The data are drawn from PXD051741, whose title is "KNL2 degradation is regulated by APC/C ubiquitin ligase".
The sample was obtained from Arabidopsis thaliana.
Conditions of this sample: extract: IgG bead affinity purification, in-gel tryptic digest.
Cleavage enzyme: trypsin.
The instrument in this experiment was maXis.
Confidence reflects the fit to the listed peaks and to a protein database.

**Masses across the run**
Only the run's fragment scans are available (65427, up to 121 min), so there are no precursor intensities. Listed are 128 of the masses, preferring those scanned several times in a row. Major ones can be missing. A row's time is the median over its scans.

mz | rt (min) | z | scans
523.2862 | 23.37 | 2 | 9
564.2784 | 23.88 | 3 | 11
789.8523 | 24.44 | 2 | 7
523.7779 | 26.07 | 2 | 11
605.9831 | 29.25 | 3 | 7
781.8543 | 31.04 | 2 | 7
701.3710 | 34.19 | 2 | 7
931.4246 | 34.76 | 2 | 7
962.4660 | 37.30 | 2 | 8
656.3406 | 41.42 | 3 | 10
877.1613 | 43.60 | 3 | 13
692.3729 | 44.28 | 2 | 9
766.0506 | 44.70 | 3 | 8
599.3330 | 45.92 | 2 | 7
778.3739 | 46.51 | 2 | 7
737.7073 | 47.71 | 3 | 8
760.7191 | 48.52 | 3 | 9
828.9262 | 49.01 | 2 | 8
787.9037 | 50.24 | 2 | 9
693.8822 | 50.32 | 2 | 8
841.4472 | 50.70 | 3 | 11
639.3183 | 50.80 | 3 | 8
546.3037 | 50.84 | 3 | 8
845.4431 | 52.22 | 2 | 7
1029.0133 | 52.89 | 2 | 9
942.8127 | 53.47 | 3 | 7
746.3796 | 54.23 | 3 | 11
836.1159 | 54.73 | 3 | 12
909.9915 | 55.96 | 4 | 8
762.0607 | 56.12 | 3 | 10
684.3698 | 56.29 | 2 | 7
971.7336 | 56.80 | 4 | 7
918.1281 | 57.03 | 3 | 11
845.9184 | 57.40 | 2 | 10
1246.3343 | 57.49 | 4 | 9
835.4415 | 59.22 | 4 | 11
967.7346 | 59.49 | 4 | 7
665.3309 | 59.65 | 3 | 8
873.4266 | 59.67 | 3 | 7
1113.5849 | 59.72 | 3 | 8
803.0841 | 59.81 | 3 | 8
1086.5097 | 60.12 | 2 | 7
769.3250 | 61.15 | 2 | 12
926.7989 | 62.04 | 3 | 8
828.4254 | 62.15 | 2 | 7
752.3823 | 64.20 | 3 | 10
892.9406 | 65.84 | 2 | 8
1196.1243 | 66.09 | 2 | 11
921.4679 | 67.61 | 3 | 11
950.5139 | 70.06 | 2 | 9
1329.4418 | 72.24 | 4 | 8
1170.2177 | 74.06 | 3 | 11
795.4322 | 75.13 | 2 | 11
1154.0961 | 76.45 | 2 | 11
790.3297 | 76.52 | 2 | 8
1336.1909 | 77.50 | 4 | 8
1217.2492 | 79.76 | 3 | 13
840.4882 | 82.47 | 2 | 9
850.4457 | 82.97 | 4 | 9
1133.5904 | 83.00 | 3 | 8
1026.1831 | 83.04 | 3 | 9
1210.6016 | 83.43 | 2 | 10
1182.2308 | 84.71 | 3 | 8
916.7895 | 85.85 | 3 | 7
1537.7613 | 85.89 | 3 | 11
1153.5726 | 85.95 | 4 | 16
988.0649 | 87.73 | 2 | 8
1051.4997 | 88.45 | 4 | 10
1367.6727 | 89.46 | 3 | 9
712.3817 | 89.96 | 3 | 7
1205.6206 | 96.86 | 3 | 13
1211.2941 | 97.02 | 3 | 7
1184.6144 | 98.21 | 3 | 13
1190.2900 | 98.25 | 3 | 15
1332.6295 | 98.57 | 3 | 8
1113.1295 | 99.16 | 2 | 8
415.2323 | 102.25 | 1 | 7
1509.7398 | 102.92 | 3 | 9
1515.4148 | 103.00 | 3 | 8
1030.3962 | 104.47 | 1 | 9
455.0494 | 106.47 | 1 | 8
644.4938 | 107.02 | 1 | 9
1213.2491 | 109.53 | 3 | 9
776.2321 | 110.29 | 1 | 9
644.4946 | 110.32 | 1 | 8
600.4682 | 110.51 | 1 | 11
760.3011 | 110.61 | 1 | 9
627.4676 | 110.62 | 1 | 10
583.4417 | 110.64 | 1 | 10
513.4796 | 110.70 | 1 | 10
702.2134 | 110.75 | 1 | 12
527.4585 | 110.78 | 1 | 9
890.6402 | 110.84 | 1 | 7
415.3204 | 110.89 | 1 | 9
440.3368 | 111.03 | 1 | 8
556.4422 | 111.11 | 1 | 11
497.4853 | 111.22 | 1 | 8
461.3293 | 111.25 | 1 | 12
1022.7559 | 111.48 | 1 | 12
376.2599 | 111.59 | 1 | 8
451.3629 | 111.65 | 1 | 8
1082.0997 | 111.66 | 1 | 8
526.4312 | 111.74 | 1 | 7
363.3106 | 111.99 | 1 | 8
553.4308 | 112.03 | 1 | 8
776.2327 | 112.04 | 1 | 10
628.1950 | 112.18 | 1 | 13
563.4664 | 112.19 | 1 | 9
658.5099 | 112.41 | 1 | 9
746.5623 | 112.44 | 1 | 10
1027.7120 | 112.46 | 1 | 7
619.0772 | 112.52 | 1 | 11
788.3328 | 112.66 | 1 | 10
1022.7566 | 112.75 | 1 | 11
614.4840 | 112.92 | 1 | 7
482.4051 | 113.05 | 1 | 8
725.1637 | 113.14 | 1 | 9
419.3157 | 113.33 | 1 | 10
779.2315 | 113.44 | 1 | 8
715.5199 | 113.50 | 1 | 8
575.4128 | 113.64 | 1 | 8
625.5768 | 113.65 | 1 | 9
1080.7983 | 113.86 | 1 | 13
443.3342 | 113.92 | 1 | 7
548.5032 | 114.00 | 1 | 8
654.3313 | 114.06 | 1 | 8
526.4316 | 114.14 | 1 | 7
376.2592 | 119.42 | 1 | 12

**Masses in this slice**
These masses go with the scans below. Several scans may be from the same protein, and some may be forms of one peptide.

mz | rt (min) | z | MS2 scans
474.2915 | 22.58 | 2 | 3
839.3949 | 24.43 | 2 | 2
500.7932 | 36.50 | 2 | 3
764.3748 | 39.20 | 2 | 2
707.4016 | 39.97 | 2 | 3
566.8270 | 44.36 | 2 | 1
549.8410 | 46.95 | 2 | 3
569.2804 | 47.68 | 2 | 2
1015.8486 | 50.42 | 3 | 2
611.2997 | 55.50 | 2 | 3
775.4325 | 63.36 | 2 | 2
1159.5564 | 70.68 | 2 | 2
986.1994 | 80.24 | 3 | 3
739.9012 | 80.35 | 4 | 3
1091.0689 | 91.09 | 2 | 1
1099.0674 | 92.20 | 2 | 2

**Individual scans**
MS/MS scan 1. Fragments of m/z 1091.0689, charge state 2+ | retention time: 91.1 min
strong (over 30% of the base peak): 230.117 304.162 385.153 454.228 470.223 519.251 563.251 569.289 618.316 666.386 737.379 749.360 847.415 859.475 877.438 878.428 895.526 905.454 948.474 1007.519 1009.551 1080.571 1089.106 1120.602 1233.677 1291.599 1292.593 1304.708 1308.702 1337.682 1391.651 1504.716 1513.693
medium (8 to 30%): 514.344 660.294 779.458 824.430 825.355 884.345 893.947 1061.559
Matched peaks: none made
Plausible peptides: unassigned

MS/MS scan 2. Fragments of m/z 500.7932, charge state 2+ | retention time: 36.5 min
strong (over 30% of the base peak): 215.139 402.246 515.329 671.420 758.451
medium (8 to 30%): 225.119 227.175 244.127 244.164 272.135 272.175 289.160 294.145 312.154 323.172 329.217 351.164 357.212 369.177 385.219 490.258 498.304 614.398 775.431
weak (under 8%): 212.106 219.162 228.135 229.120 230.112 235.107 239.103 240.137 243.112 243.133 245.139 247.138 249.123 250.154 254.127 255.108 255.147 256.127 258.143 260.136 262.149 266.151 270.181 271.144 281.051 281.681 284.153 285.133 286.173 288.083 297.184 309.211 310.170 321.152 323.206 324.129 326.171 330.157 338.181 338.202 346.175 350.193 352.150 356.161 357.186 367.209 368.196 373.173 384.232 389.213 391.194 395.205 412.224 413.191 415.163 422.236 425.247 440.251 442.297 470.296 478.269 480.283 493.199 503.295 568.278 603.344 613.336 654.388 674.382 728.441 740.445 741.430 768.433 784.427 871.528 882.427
Matched peaks:
m/z 289.16: y2
m/z 402.25: y3
m/z 515.33: y4
m/z 614.40: y5
m/z 671.42: y6
m/z 758.45: y7
m/z 871.53: y8
m/z 243.13: b2
m/z 272.14: y2-NH3
m/z 384.23: y3-H2O
m/z 385.22: y3-NH3
m/z 498.30: y4-NH3
m/z 654.39: y6-NH3
m/z 740.45: y7-H2O
m/z 741.43: y7-NH3
m/z 312.15: b3-H2O
m/z 369.18: b4-H2O
m/z 215.14: a2
m/z 227.18: internal-IL
m/z 228.14: internal-LN
m/z 244.13: internal-SGV
m/z 258.14: internal-LSG
m/z 270.18: internal-GVI
m/z 357.21: internal-LSGV
Plausible peptides:
  ELSGVILNR	0.99
From: AP-1 complex subunit sigma-1 (AAP19-1, Q8LEZ8) (or a close relative)

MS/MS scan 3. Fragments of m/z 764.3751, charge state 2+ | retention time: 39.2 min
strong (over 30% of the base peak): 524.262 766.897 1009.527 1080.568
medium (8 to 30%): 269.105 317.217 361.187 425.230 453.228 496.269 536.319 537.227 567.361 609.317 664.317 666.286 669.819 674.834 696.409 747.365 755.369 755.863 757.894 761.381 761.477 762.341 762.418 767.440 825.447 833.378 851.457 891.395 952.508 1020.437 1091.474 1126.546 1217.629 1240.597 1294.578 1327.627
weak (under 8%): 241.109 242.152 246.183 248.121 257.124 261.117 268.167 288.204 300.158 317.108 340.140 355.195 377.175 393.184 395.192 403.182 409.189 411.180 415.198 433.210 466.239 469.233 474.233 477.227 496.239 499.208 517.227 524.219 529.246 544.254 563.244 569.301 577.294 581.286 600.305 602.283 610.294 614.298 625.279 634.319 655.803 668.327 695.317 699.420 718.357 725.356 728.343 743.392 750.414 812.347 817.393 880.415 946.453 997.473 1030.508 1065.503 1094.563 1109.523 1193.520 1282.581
Matched peaks:
m/z 246.18: y2
m/z 317.22: y3
m/z 567.36: y5
m/z 696.41: y6
m/z 825.45: y7
m/z 1126.55: y9
m/z 1240.60: y10
m/z 1327.63: y11
m/z 664.32: y11^2
m/z 517.23: b5
m/z 1282.58: b11
m/z 1109.52: y9-NH3
m/z 655.80: y11-NH3^2
m/z 499.21: b5-H2O
m/z 1193.52: b10-H2O
m/z 755.37: prec-H2O^2
m/z 755.86: prec-NH3^2
Plausible peptides:
  SLSNDWEEHLAVK	0.99
From: Heat shock protein 90-2 (HSP90-2, P55737) (or a close relative)

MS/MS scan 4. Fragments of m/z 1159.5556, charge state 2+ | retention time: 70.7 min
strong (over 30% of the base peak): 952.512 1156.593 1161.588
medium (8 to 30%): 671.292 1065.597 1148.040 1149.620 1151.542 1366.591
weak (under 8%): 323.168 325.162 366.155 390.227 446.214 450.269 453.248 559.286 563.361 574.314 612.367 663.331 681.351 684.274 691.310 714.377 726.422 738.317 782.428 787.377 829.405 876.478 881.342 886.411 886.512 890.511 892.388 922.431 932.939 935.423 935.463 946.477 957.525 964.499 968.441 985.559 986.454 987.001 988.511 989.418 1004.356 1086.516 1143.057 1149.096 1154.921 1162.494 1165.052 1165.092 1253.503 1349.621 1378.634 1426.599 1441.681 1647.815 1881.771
Matched peaks:
m/z 450.27: y4
m/z 563.36: y5
m/z 726.42: y6
m/z 952.51: y8
m/z 1065.60: y9
m/z 1253.50: b10
m/z 1366.59: b11
Plausible peptides:
  VFIM(+15.99)DNC(+57.02)EDIIPEYLGFVK	0.90
From: Heat shock protein 90-2 (HSP90-2, P55737) (or a close relative)

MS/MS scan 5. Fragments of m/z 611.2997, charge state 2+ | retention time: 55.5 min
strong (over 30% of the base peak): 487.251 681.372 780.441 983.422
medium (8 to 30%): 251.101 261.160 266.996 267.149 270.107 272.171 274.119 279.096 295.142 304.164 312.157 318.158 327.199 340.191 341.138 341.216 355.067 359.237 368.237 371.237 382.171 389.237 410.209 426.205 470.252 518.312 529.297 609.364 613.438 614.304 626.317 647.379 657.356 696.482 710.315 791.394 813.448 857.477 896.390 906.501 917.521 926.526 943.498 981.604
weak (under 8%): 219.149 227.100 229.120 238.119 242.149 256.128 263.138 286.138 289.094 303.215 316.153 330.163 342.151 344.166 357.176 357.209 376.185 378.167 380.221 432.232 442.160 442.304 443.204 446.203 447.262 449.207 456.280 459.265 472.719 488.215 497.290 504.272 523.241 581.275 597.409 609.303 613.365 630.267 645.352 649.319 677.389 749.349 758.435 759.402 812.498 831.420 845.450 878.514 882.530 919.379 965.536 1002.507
Matched peaks:
m/z 272.17: y2
m/z 371.24: y3
m/z 518.31: y4
m/z 681.37: y5
m/z 780.44: y6
m/z 943.50: y7
m/z 279.10: b2
m/z 442.16: b3
m/z 251.10: a2
Plausible peptides:
  DYYVYFVPR	0.99
From: Vacuolar protein-sorting-associated protein 33 homolog (VPS33, Q94KJ7)

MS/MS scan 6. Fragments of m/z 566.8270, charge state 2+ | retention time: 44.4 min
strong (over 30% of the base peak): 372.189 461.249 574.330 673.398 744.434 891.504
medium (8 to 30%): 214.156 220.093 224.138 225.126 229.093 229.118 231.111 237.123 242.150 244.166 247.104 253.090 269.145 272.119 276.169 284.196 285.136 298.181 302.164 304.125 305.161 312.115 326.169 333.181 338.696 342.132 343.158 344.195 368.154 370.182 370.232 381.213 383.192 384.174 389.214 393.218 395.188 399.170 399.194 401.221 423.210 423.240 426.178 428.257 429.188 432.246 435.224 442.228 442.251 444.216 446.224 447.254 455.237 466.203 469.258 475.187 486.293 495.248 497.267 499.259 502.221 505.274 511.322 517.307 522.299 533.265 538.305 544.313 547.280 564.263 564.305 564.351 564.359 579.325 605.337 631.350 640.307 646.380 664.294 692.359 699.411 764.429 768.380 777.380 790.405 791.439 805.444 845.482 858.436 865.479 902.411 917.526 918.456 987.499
Matched peaks:
m/z 461.25: y4
m/z 574.33: y5
m/z 673.40: y6
m/z 744.43: y7
m/z 891.50: y8
m/z 242.15: b2
m/z 389.21: b3
m/z 444.22: y4-NH3
m/z 224.14: b2-H2O
m/z 225.13: b2-NH3
m/z 372.19: b3-NH3
m/z 442.25: b4-H2O
m/z 214.16: a2
m/z 284.20: internal-AVL
Plausible peptides:
  QLFAVLQSAR	0.90
From: Transducin/WD40 repeat-like superfamily protein (TWD40-1, F4J0P2)

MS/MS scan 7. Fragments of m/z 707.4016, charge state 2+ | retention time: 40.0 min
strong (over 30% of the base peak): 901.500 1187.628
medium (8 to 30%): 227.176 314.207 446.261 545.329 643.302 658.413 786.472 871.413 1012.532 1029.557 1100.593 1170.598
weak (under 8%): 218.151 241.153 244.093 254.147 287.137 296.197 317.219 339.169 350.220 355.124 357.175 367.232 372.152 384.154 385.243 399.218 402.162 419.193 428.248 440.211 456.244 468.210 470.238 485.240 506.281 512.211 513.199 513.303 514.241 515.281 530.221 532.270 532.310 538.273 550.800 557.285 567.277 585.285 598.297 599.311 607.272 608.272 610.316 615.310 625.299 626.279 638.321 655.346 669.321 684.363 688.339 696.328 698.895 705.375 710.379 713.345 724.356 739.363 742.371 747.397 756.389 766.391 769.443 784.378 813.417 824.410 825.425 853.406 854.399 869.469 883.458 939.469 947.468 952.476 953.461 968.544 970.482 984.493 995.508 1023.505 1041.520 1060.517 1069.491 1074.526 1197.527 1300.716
Matched peaks:
m/z 218.15: y2
m/z 317.22: y3
m/z 446.26: y4
m/z 545.33: y5
m/z 658.41: y6
m/z 786.47: y7
m/z 901.50: y8
m/z 1029.56: y9
m/z 515.28: y9^2
m/z 1100.59: y10
m/z 550.80: y10^2
m/z 1187.63: y11
m/z 1300.72: y12
m/z 227.18: b2
m/z 314.21: b3
m/z 385.24: b4
m/z 513.30: b5
m/z 756.39: b7
m/z 869.47: b8
m/z 968.54: b9
m/z 428.25: y4-H2O
m/z 769.44: y7-NH3
m/z 1012.53: y9-NH3
m/z 506.28: y9-H2O^2
m/z 1170.60: y11-NH3
m/z 296.20: b3-H2O
m/z 367.23: b4-H2O
m/z 610.32: b6-H2O
m/z 739.36: b7-NH3
m/z 698.90: prec-NH3^2
m/z 244.09: internal-QD
m/z 287.14: internal-SAQ
m/z 357.18: internal-DQL
m/z 372.15: internal-QDQ
m/z 402.16: internal-SAQD
m/z 456.24: internal-DQLV
Plausible peptides:
  IISAQDQLVEVAK	0.99
From: AP-1 complex subunit sigma-1 (AAP19-1, Q8LEZ8) (or a close relative)

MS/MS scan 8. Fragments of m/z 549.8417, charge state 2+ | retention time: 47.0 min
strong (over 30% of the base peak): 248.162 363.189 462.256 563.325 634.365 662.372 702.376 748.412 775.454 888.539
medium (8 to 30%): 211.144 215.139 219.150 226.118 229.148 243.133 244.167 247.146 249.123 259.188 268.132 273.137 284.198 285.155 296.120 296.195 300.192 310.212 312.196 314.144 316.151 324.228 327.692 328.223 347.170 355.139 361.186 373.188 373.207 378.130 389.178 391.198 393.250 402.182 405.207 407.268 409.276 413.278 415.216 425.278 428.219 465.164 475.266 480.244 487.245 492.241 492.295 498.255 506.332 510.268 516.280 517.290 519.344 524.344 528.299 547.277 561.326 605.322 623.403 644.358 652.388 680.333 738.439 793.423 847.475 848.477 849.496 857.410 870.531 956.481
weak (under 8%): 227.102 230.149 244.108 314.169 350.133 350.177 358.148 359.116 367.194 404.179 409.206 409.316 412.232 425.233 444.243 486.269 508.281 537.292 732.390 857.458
Matched peaks:
m/z 248.16: y2
m/z 363.19: y3
m/z 462.26: y4
m/z 561.33: y5
m/z 662.37: y6
m/z 775.45: y7
m/z 888.54: y8
m/z 211.14: b2
m/z 324.23: b3
m/z 230.15: y2-H2O
m/z 444.24: y4-H2O
m/z 644.36: y6-H2O
m/z 870.53: y8-H2O
m/z 300.19: internal-TVV
m/z 310.21: internal-LIT-H2O
m/z 314.17: internal-VVD
m/z 316.15: internal-VDT
m/z 328.22: internal-LIT
m/z 413.28: internal-ITVV
m/z 415.22: internal-TVVD
m/z 425.28: internal-PLIT
m/z 524.34: internal-PLITV
Plausible peptides:
  LPLITVVDTK	0.99
From: Transducin/WD40 repeat-like superfamily protein (TWD40-1, F4J0P2)

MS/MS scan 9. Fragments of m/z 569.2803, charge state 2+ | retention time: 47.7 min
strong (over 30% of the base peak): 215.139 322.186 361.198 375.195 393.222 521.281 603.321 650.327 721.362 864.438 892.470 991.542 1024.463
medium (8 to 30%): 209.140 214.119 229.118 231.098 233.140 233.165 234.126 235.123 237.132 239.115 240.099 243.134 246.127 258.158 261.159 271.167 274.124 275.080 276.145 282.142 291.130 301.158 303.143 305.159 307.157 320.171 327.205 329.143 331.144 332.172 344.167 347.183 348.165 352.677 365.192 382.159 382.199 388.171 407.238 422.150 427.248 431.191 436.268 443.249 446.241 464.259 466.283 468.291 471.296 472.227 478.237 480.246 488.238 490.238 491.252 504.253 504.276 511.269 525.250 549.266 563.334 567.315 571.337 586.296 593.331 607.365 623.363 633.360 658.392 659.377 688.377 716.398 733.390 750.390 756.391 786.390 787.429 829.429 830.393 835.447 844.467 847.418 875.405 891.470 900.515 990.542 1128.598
Matched peaks:
m/z 361.20: y2
m/z 490.24: y3
m/z 603.32: y4
m/z 750.39: y5
m/z 864.44: y6
m/z 1024.46: y7
m/z 274.12: b2
m/z 388.17: b3
m/z 344.17: y2-NH3
m/z 472.23: y3-H2O
m/z 586.30: y4-NH3
m/z 847.42: y6-NH3
m/z 246.13: a2
Plausible peptides:
  LC(+57.02)NFIEWR	0.99
From: AP-1 complex subunit sigma-1 (AAP19-1, Q8LEZ8)

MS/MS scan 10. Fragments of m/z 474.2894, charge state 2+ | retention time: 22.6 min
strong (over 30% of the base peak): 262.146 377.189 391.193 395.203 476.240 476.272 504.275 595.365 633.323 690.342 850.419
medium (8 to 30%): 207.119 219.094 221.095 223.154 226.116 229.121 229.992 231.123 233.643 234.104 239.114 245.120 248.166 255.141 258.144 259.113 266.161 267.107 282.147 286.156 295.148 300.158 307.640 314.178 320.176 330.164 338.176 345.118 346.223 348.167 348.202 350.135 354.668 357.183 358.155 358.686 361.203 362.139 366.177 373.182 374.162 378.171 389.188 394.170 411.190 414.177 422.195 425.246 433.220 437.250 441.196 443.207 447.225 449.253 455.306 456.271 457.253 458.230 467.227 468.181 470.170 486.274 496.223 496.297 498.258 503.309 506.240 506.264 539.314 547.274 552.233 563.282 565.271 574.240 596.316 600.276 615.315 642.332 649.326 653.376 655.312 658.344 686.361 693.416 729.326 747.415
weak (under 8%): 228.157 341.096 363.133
Matched peaks: none made
Plausible peptides: unidentified

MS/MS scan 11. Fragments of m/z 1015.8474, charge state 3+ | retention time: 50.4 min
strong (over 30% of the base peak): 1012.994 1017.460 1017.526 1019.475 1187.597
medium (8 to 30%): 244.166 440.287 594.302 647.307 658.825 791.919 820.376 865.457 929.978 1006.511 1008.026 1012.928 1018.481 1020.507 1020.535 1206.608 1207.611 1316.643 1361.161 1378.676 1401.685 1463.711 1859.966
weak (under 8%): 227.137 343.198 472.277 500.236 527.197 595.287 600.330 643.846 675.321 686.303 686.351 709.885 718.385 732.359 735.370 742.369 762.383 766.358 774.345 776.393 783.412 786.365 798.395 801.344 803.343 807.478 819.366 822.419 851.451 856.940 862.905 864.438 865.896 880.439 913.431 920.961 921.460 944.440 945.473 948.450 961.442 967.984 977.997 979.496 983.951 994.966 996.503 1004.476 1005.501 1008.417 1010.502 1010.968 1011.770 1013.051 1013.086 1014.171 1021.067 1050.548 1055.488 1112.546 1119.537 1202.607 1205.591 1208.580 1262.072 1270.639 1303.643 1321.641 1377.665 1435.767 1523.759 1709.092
Matched peaks:
m/z 244.17: y2
m/z 472.28: y4
m/z 1187.60: y11
m/z 594.30: y11^2
m/z 1316.64: y12
m/z 658.83: y12^2
m/z 1463.71: y13
m/z 732.36: y13^2
m/z 862.91: y15^2
m/z 913.43: y16^2
m/z 1303.64: y23^2
m/z 440.29: b4
m/z 807.48: b7
m/z 1435.77: b13
m/z 718.39: b13^2
m/z 791.92: b14^2
m/z 865.46: b15^2
m/z 929.98: b16^2
m/z 1401.69: b25^2
m/z 227.14: y2-NH3
m/z 1019.48: y18-NH3^2
m/z 856.94: b15-NH3^2
m/z 921.46: b16-NH3^2
m/z 1005.50: b18-NH3^2
Plausible peptides:
  VIINPNRPSTQTNFFEPAAM(+15.99)ESIDIPK	0.90
From: Transducin/WD40 repeat-like superfamily protein (TWD40-1, F4J0P2)

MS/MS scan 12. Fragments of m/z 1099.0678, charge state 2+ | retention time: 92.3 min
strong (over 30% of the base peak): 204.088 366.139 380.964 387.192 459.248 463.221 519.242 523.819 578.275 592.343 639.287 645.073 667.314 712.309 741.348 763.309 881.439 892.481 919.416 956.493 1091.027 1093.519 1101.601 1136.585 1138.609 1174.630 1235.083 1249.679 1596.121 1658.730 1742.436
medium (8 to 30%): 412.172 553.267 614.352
Matched peaks:
m/z 578.28: y5
m/z 1174.63: y11
m/z 553.27: b4
m/z 1136.59: b9
m/z 1249.68: b10
Plausible peptides:
  (+42.01)-AYYILDELLIAGELQESSK	0.35
From: AP-1 complex subunit sigma-1 (AAP19-1, Q8LEZ8) (or a close relative), if the peptide is right

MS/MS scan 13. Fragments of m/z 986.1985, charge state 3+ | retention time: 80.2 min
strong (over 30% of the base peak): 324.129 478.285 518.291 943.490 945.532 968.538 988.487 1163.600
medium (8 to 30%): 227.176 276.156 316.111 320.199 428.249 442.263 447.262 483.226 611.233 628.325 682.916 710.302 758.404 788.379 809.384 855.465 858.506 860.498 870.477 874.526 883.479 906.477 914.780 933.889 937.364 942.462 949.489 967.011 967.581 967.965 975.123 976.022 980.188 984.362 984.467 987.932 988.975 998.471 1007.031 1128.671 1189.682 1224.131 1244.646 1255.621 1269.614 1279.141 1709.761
Matched peaks:
m/z 447.26: y4
m/z 518.29: y5
m/z 858.51: y8
m/z 945.53: y9
m/z 227.18: b2
m/z 628.33: b6
m/z 968.54: b9
m/z 906.48: b17^2
m/z 1163.60: b22^2
m/z 980.19: prec-H2O^3
m/z 428.25: internal-EVAK
Plausible peptides:
  IISAQDQLVEVAKEEASSISNIIAQATK	0.90
From: AP-1 complex subunit sigma-1 (AAP19-1, Q8LEZ8)

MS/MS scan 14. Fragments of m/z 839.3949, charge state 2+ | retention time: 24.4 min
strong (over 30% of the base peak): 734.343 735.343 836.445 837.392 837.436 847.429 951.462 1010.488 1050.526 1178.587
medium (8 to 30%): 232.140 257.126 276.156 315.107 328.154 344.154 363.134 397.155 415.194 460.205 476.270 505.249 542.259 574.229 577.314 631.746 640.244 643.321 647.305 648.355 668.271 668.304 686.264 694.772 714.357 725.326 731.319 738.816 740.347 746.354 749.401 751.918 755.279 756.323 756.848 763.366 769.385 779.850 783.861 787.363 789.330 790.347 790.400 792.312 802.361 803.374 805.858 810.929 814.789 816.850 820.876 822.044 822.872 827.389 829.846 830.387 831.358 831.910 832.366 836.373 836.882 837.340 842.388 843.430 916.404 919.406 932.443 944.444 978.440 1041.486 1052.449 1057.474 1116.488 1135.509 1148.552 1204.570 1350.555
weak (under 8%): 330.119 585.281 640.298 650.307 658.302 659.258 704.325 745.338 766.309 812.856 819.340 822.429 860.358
Matched peaks:
m/z 232.14: y2
m/z 647.31: y6
m/z 734.34: y7
m/z 847.43: y8
m/z 1010.49: y9
m/z 1204.57: y11
m/z 668.30: b7
m/z 831.36: b8
m/z 944.44: b9
m/z 344.15: y3-NH3
m/z 650.31: b13-H2O^2
m/z 830.39: prec-H2O^2
Plausible peptides:
  LSASDGHYISTQGEGR	0.90
From: Transducin/WD40 repeat-like superfamily protein (TWD40-1, F4J0P2)

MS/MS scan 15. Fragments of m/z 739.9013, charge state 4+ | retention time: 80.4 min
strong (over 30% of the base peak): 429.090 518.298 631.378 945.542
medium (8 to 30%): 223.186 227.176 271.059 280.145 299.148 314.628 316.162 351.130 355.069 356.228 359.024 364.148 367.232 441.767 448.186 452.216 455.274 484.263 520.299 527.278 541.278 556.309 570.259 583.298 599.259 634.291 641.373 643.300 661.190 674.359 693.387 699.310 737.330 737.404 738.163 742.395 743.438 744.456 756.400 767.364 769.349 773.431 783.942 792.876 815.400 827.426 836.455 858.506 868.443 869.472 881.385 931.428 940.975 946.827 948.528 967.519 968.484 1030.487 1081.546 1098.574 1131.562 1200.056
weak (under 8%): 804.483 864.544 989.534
Same neutral mass as scan 13, in a different charge state and at about the same time. The peaks in common include scan 13's b2, y5, y8 and y9.
Matched peaks:
m/z 518.30: y5
m/z 631.38: y6
m/z 744.46: y7
m/z 858.51: y8
m/z 945.54: y9
m/z 227.18: b2
m/z 756.40: b7
m/z 869.47: b8
m/z 827.43: b15^2
m/z 836.46: y16-H2O^2
m/z 367.23: b4-H2O
m/z 940.98: b18-H2O^2
m/z 1098.57: b21-NH3^2
Plausible peptides:
  IISAQDQLVEVAKEEASSISNIIAQATK	0.90
From: AP-1 complex subunit sigma-1 (AAP19-1, Q8LEZ8)

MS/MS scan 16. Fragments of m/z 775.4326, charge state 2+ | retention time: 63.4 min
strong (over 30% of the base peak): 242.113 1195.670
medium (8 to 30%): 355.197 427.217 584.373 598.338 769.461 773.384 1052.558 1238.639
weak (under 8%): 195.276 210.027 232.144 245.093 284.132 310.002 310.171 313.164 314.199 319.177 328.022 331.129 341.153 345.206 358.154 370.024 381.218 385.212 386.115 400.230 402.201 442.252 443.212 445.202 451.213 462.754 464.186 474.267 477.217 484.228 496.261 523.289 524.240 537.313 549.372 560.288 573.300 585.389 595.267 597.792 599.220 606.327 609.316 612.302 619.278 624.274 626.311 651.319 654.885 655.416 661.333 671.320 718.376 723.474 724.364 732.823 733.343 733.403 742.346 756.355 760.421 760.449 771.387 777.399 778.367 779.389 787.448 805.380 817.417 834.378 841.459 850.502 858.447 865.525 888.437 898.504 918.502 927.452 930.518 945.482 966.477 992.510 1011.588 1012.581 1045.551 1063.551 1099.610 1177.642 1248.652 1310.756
Matched peaks:
m/z 584.37: y5
m/z 655.42: y6
m/z 769.46: y7
m/z 898.50: y8
m/z 1011.59: y9
m/z 1195.67: y11
m/z 598.34: y11^2
m/z 654.89: y12^2
m/z 242.11: b2
m/z 355.20: b3
m/z 966.48: b9
m/z 1063.55: b10
m/z 1177.64: y11-H2O
m/z 1045.55: b10-H2O
m/z 427.22: internal-PSLE
m/z 612.30: internal-PSLENA
Plausible peptides:
  (+42.01)-AQIPSLENAPLNLK	0.99
From: Vacuolar protein-sorting-associated protein 33 homolog (VPS33, Q94KJ7)

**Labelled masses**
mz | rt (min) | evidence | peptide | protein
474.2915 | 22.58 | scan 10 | not assigned | -
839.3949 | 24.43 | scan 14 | LSASDGHYISTQGEGR | TWD40-1
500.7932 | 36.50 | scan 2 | ELSGVILNR | AAP19-1 (or a close relative)
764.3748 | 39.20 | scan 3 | SLSNDWEEHLAVK | HSP90-2 (or a close relative)
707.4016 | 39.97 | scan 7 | IISAQDQLVEVAK | AAP19-1 (or a close relative)
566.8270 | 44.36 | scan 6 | QLFAVLQSAR | TWD40-1
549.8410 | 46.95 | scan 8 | LPLITVVDTK | TWD40-1
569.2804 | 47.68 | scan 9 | LC(+57.02)NFIEWR | AAP19-1
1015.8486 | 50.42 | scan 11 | VIINPNRPSTQTNFFEPAAM(+15.99)ESIDIPK | TWD40-1
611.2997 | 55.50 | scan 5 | DYYVYFVPR | VPS33
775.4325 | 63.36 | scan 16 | (+42.01)-AQIPSLENAPLNLK | VPS33
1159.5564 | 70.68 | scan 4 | VFIM(+15.99)DNC(+57.02)EDIIPEYLGFVK | HSP90-2 (or a close relative)
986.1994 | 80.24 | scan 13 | IISAQDQLVEVAKEEASSISNIIAQATK | AAP19-1
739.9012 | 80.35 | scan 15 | IISAQDQLVEVAKEEASSISNIIAQATK | AAP19-1
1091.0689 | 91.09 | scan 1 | not assigned | -
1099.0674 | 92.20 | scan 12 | (+42.01)-AYYILDELLIAGELQESSK (only a guess) | AAP19-1 (or a close relative), if the peptide is right

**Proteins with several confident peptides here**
- Scans 2, 7, 9, 13 and 15: 4 peptides of AP-1 complex subunit sigma-1 (AAP19-1, Q8LEZ8). These scans cover residues 34-42, 46-53 and 134-161 of its 161 residues. 2 of the peptides could also come from a close relative. Scan 12 may belong here too.
- Scans 3 and 4: 2 peptides of Heat shock protein 90-2 (HSP90-2, P55737). These scans cover residues 286-298 and 339-357 of its 699 residues. Each could also come from a close relative.
- Scans 5 and 16: 2 peptides of Vacuolar protein-sorting-associated protein 33 homolog (VPS33, Q94KJ7). These scans cover residues 2-15 and 108-116 of its 592 residues.
- Scans 6, 8, 11 and 14: 4 peptides of Transducin/WD40 repeat-like superfamily protein (TWD40-1, F4J0P2). These scans cover residues 277-303, 357-366, 432-441 and 655-670 of its 1614 residues.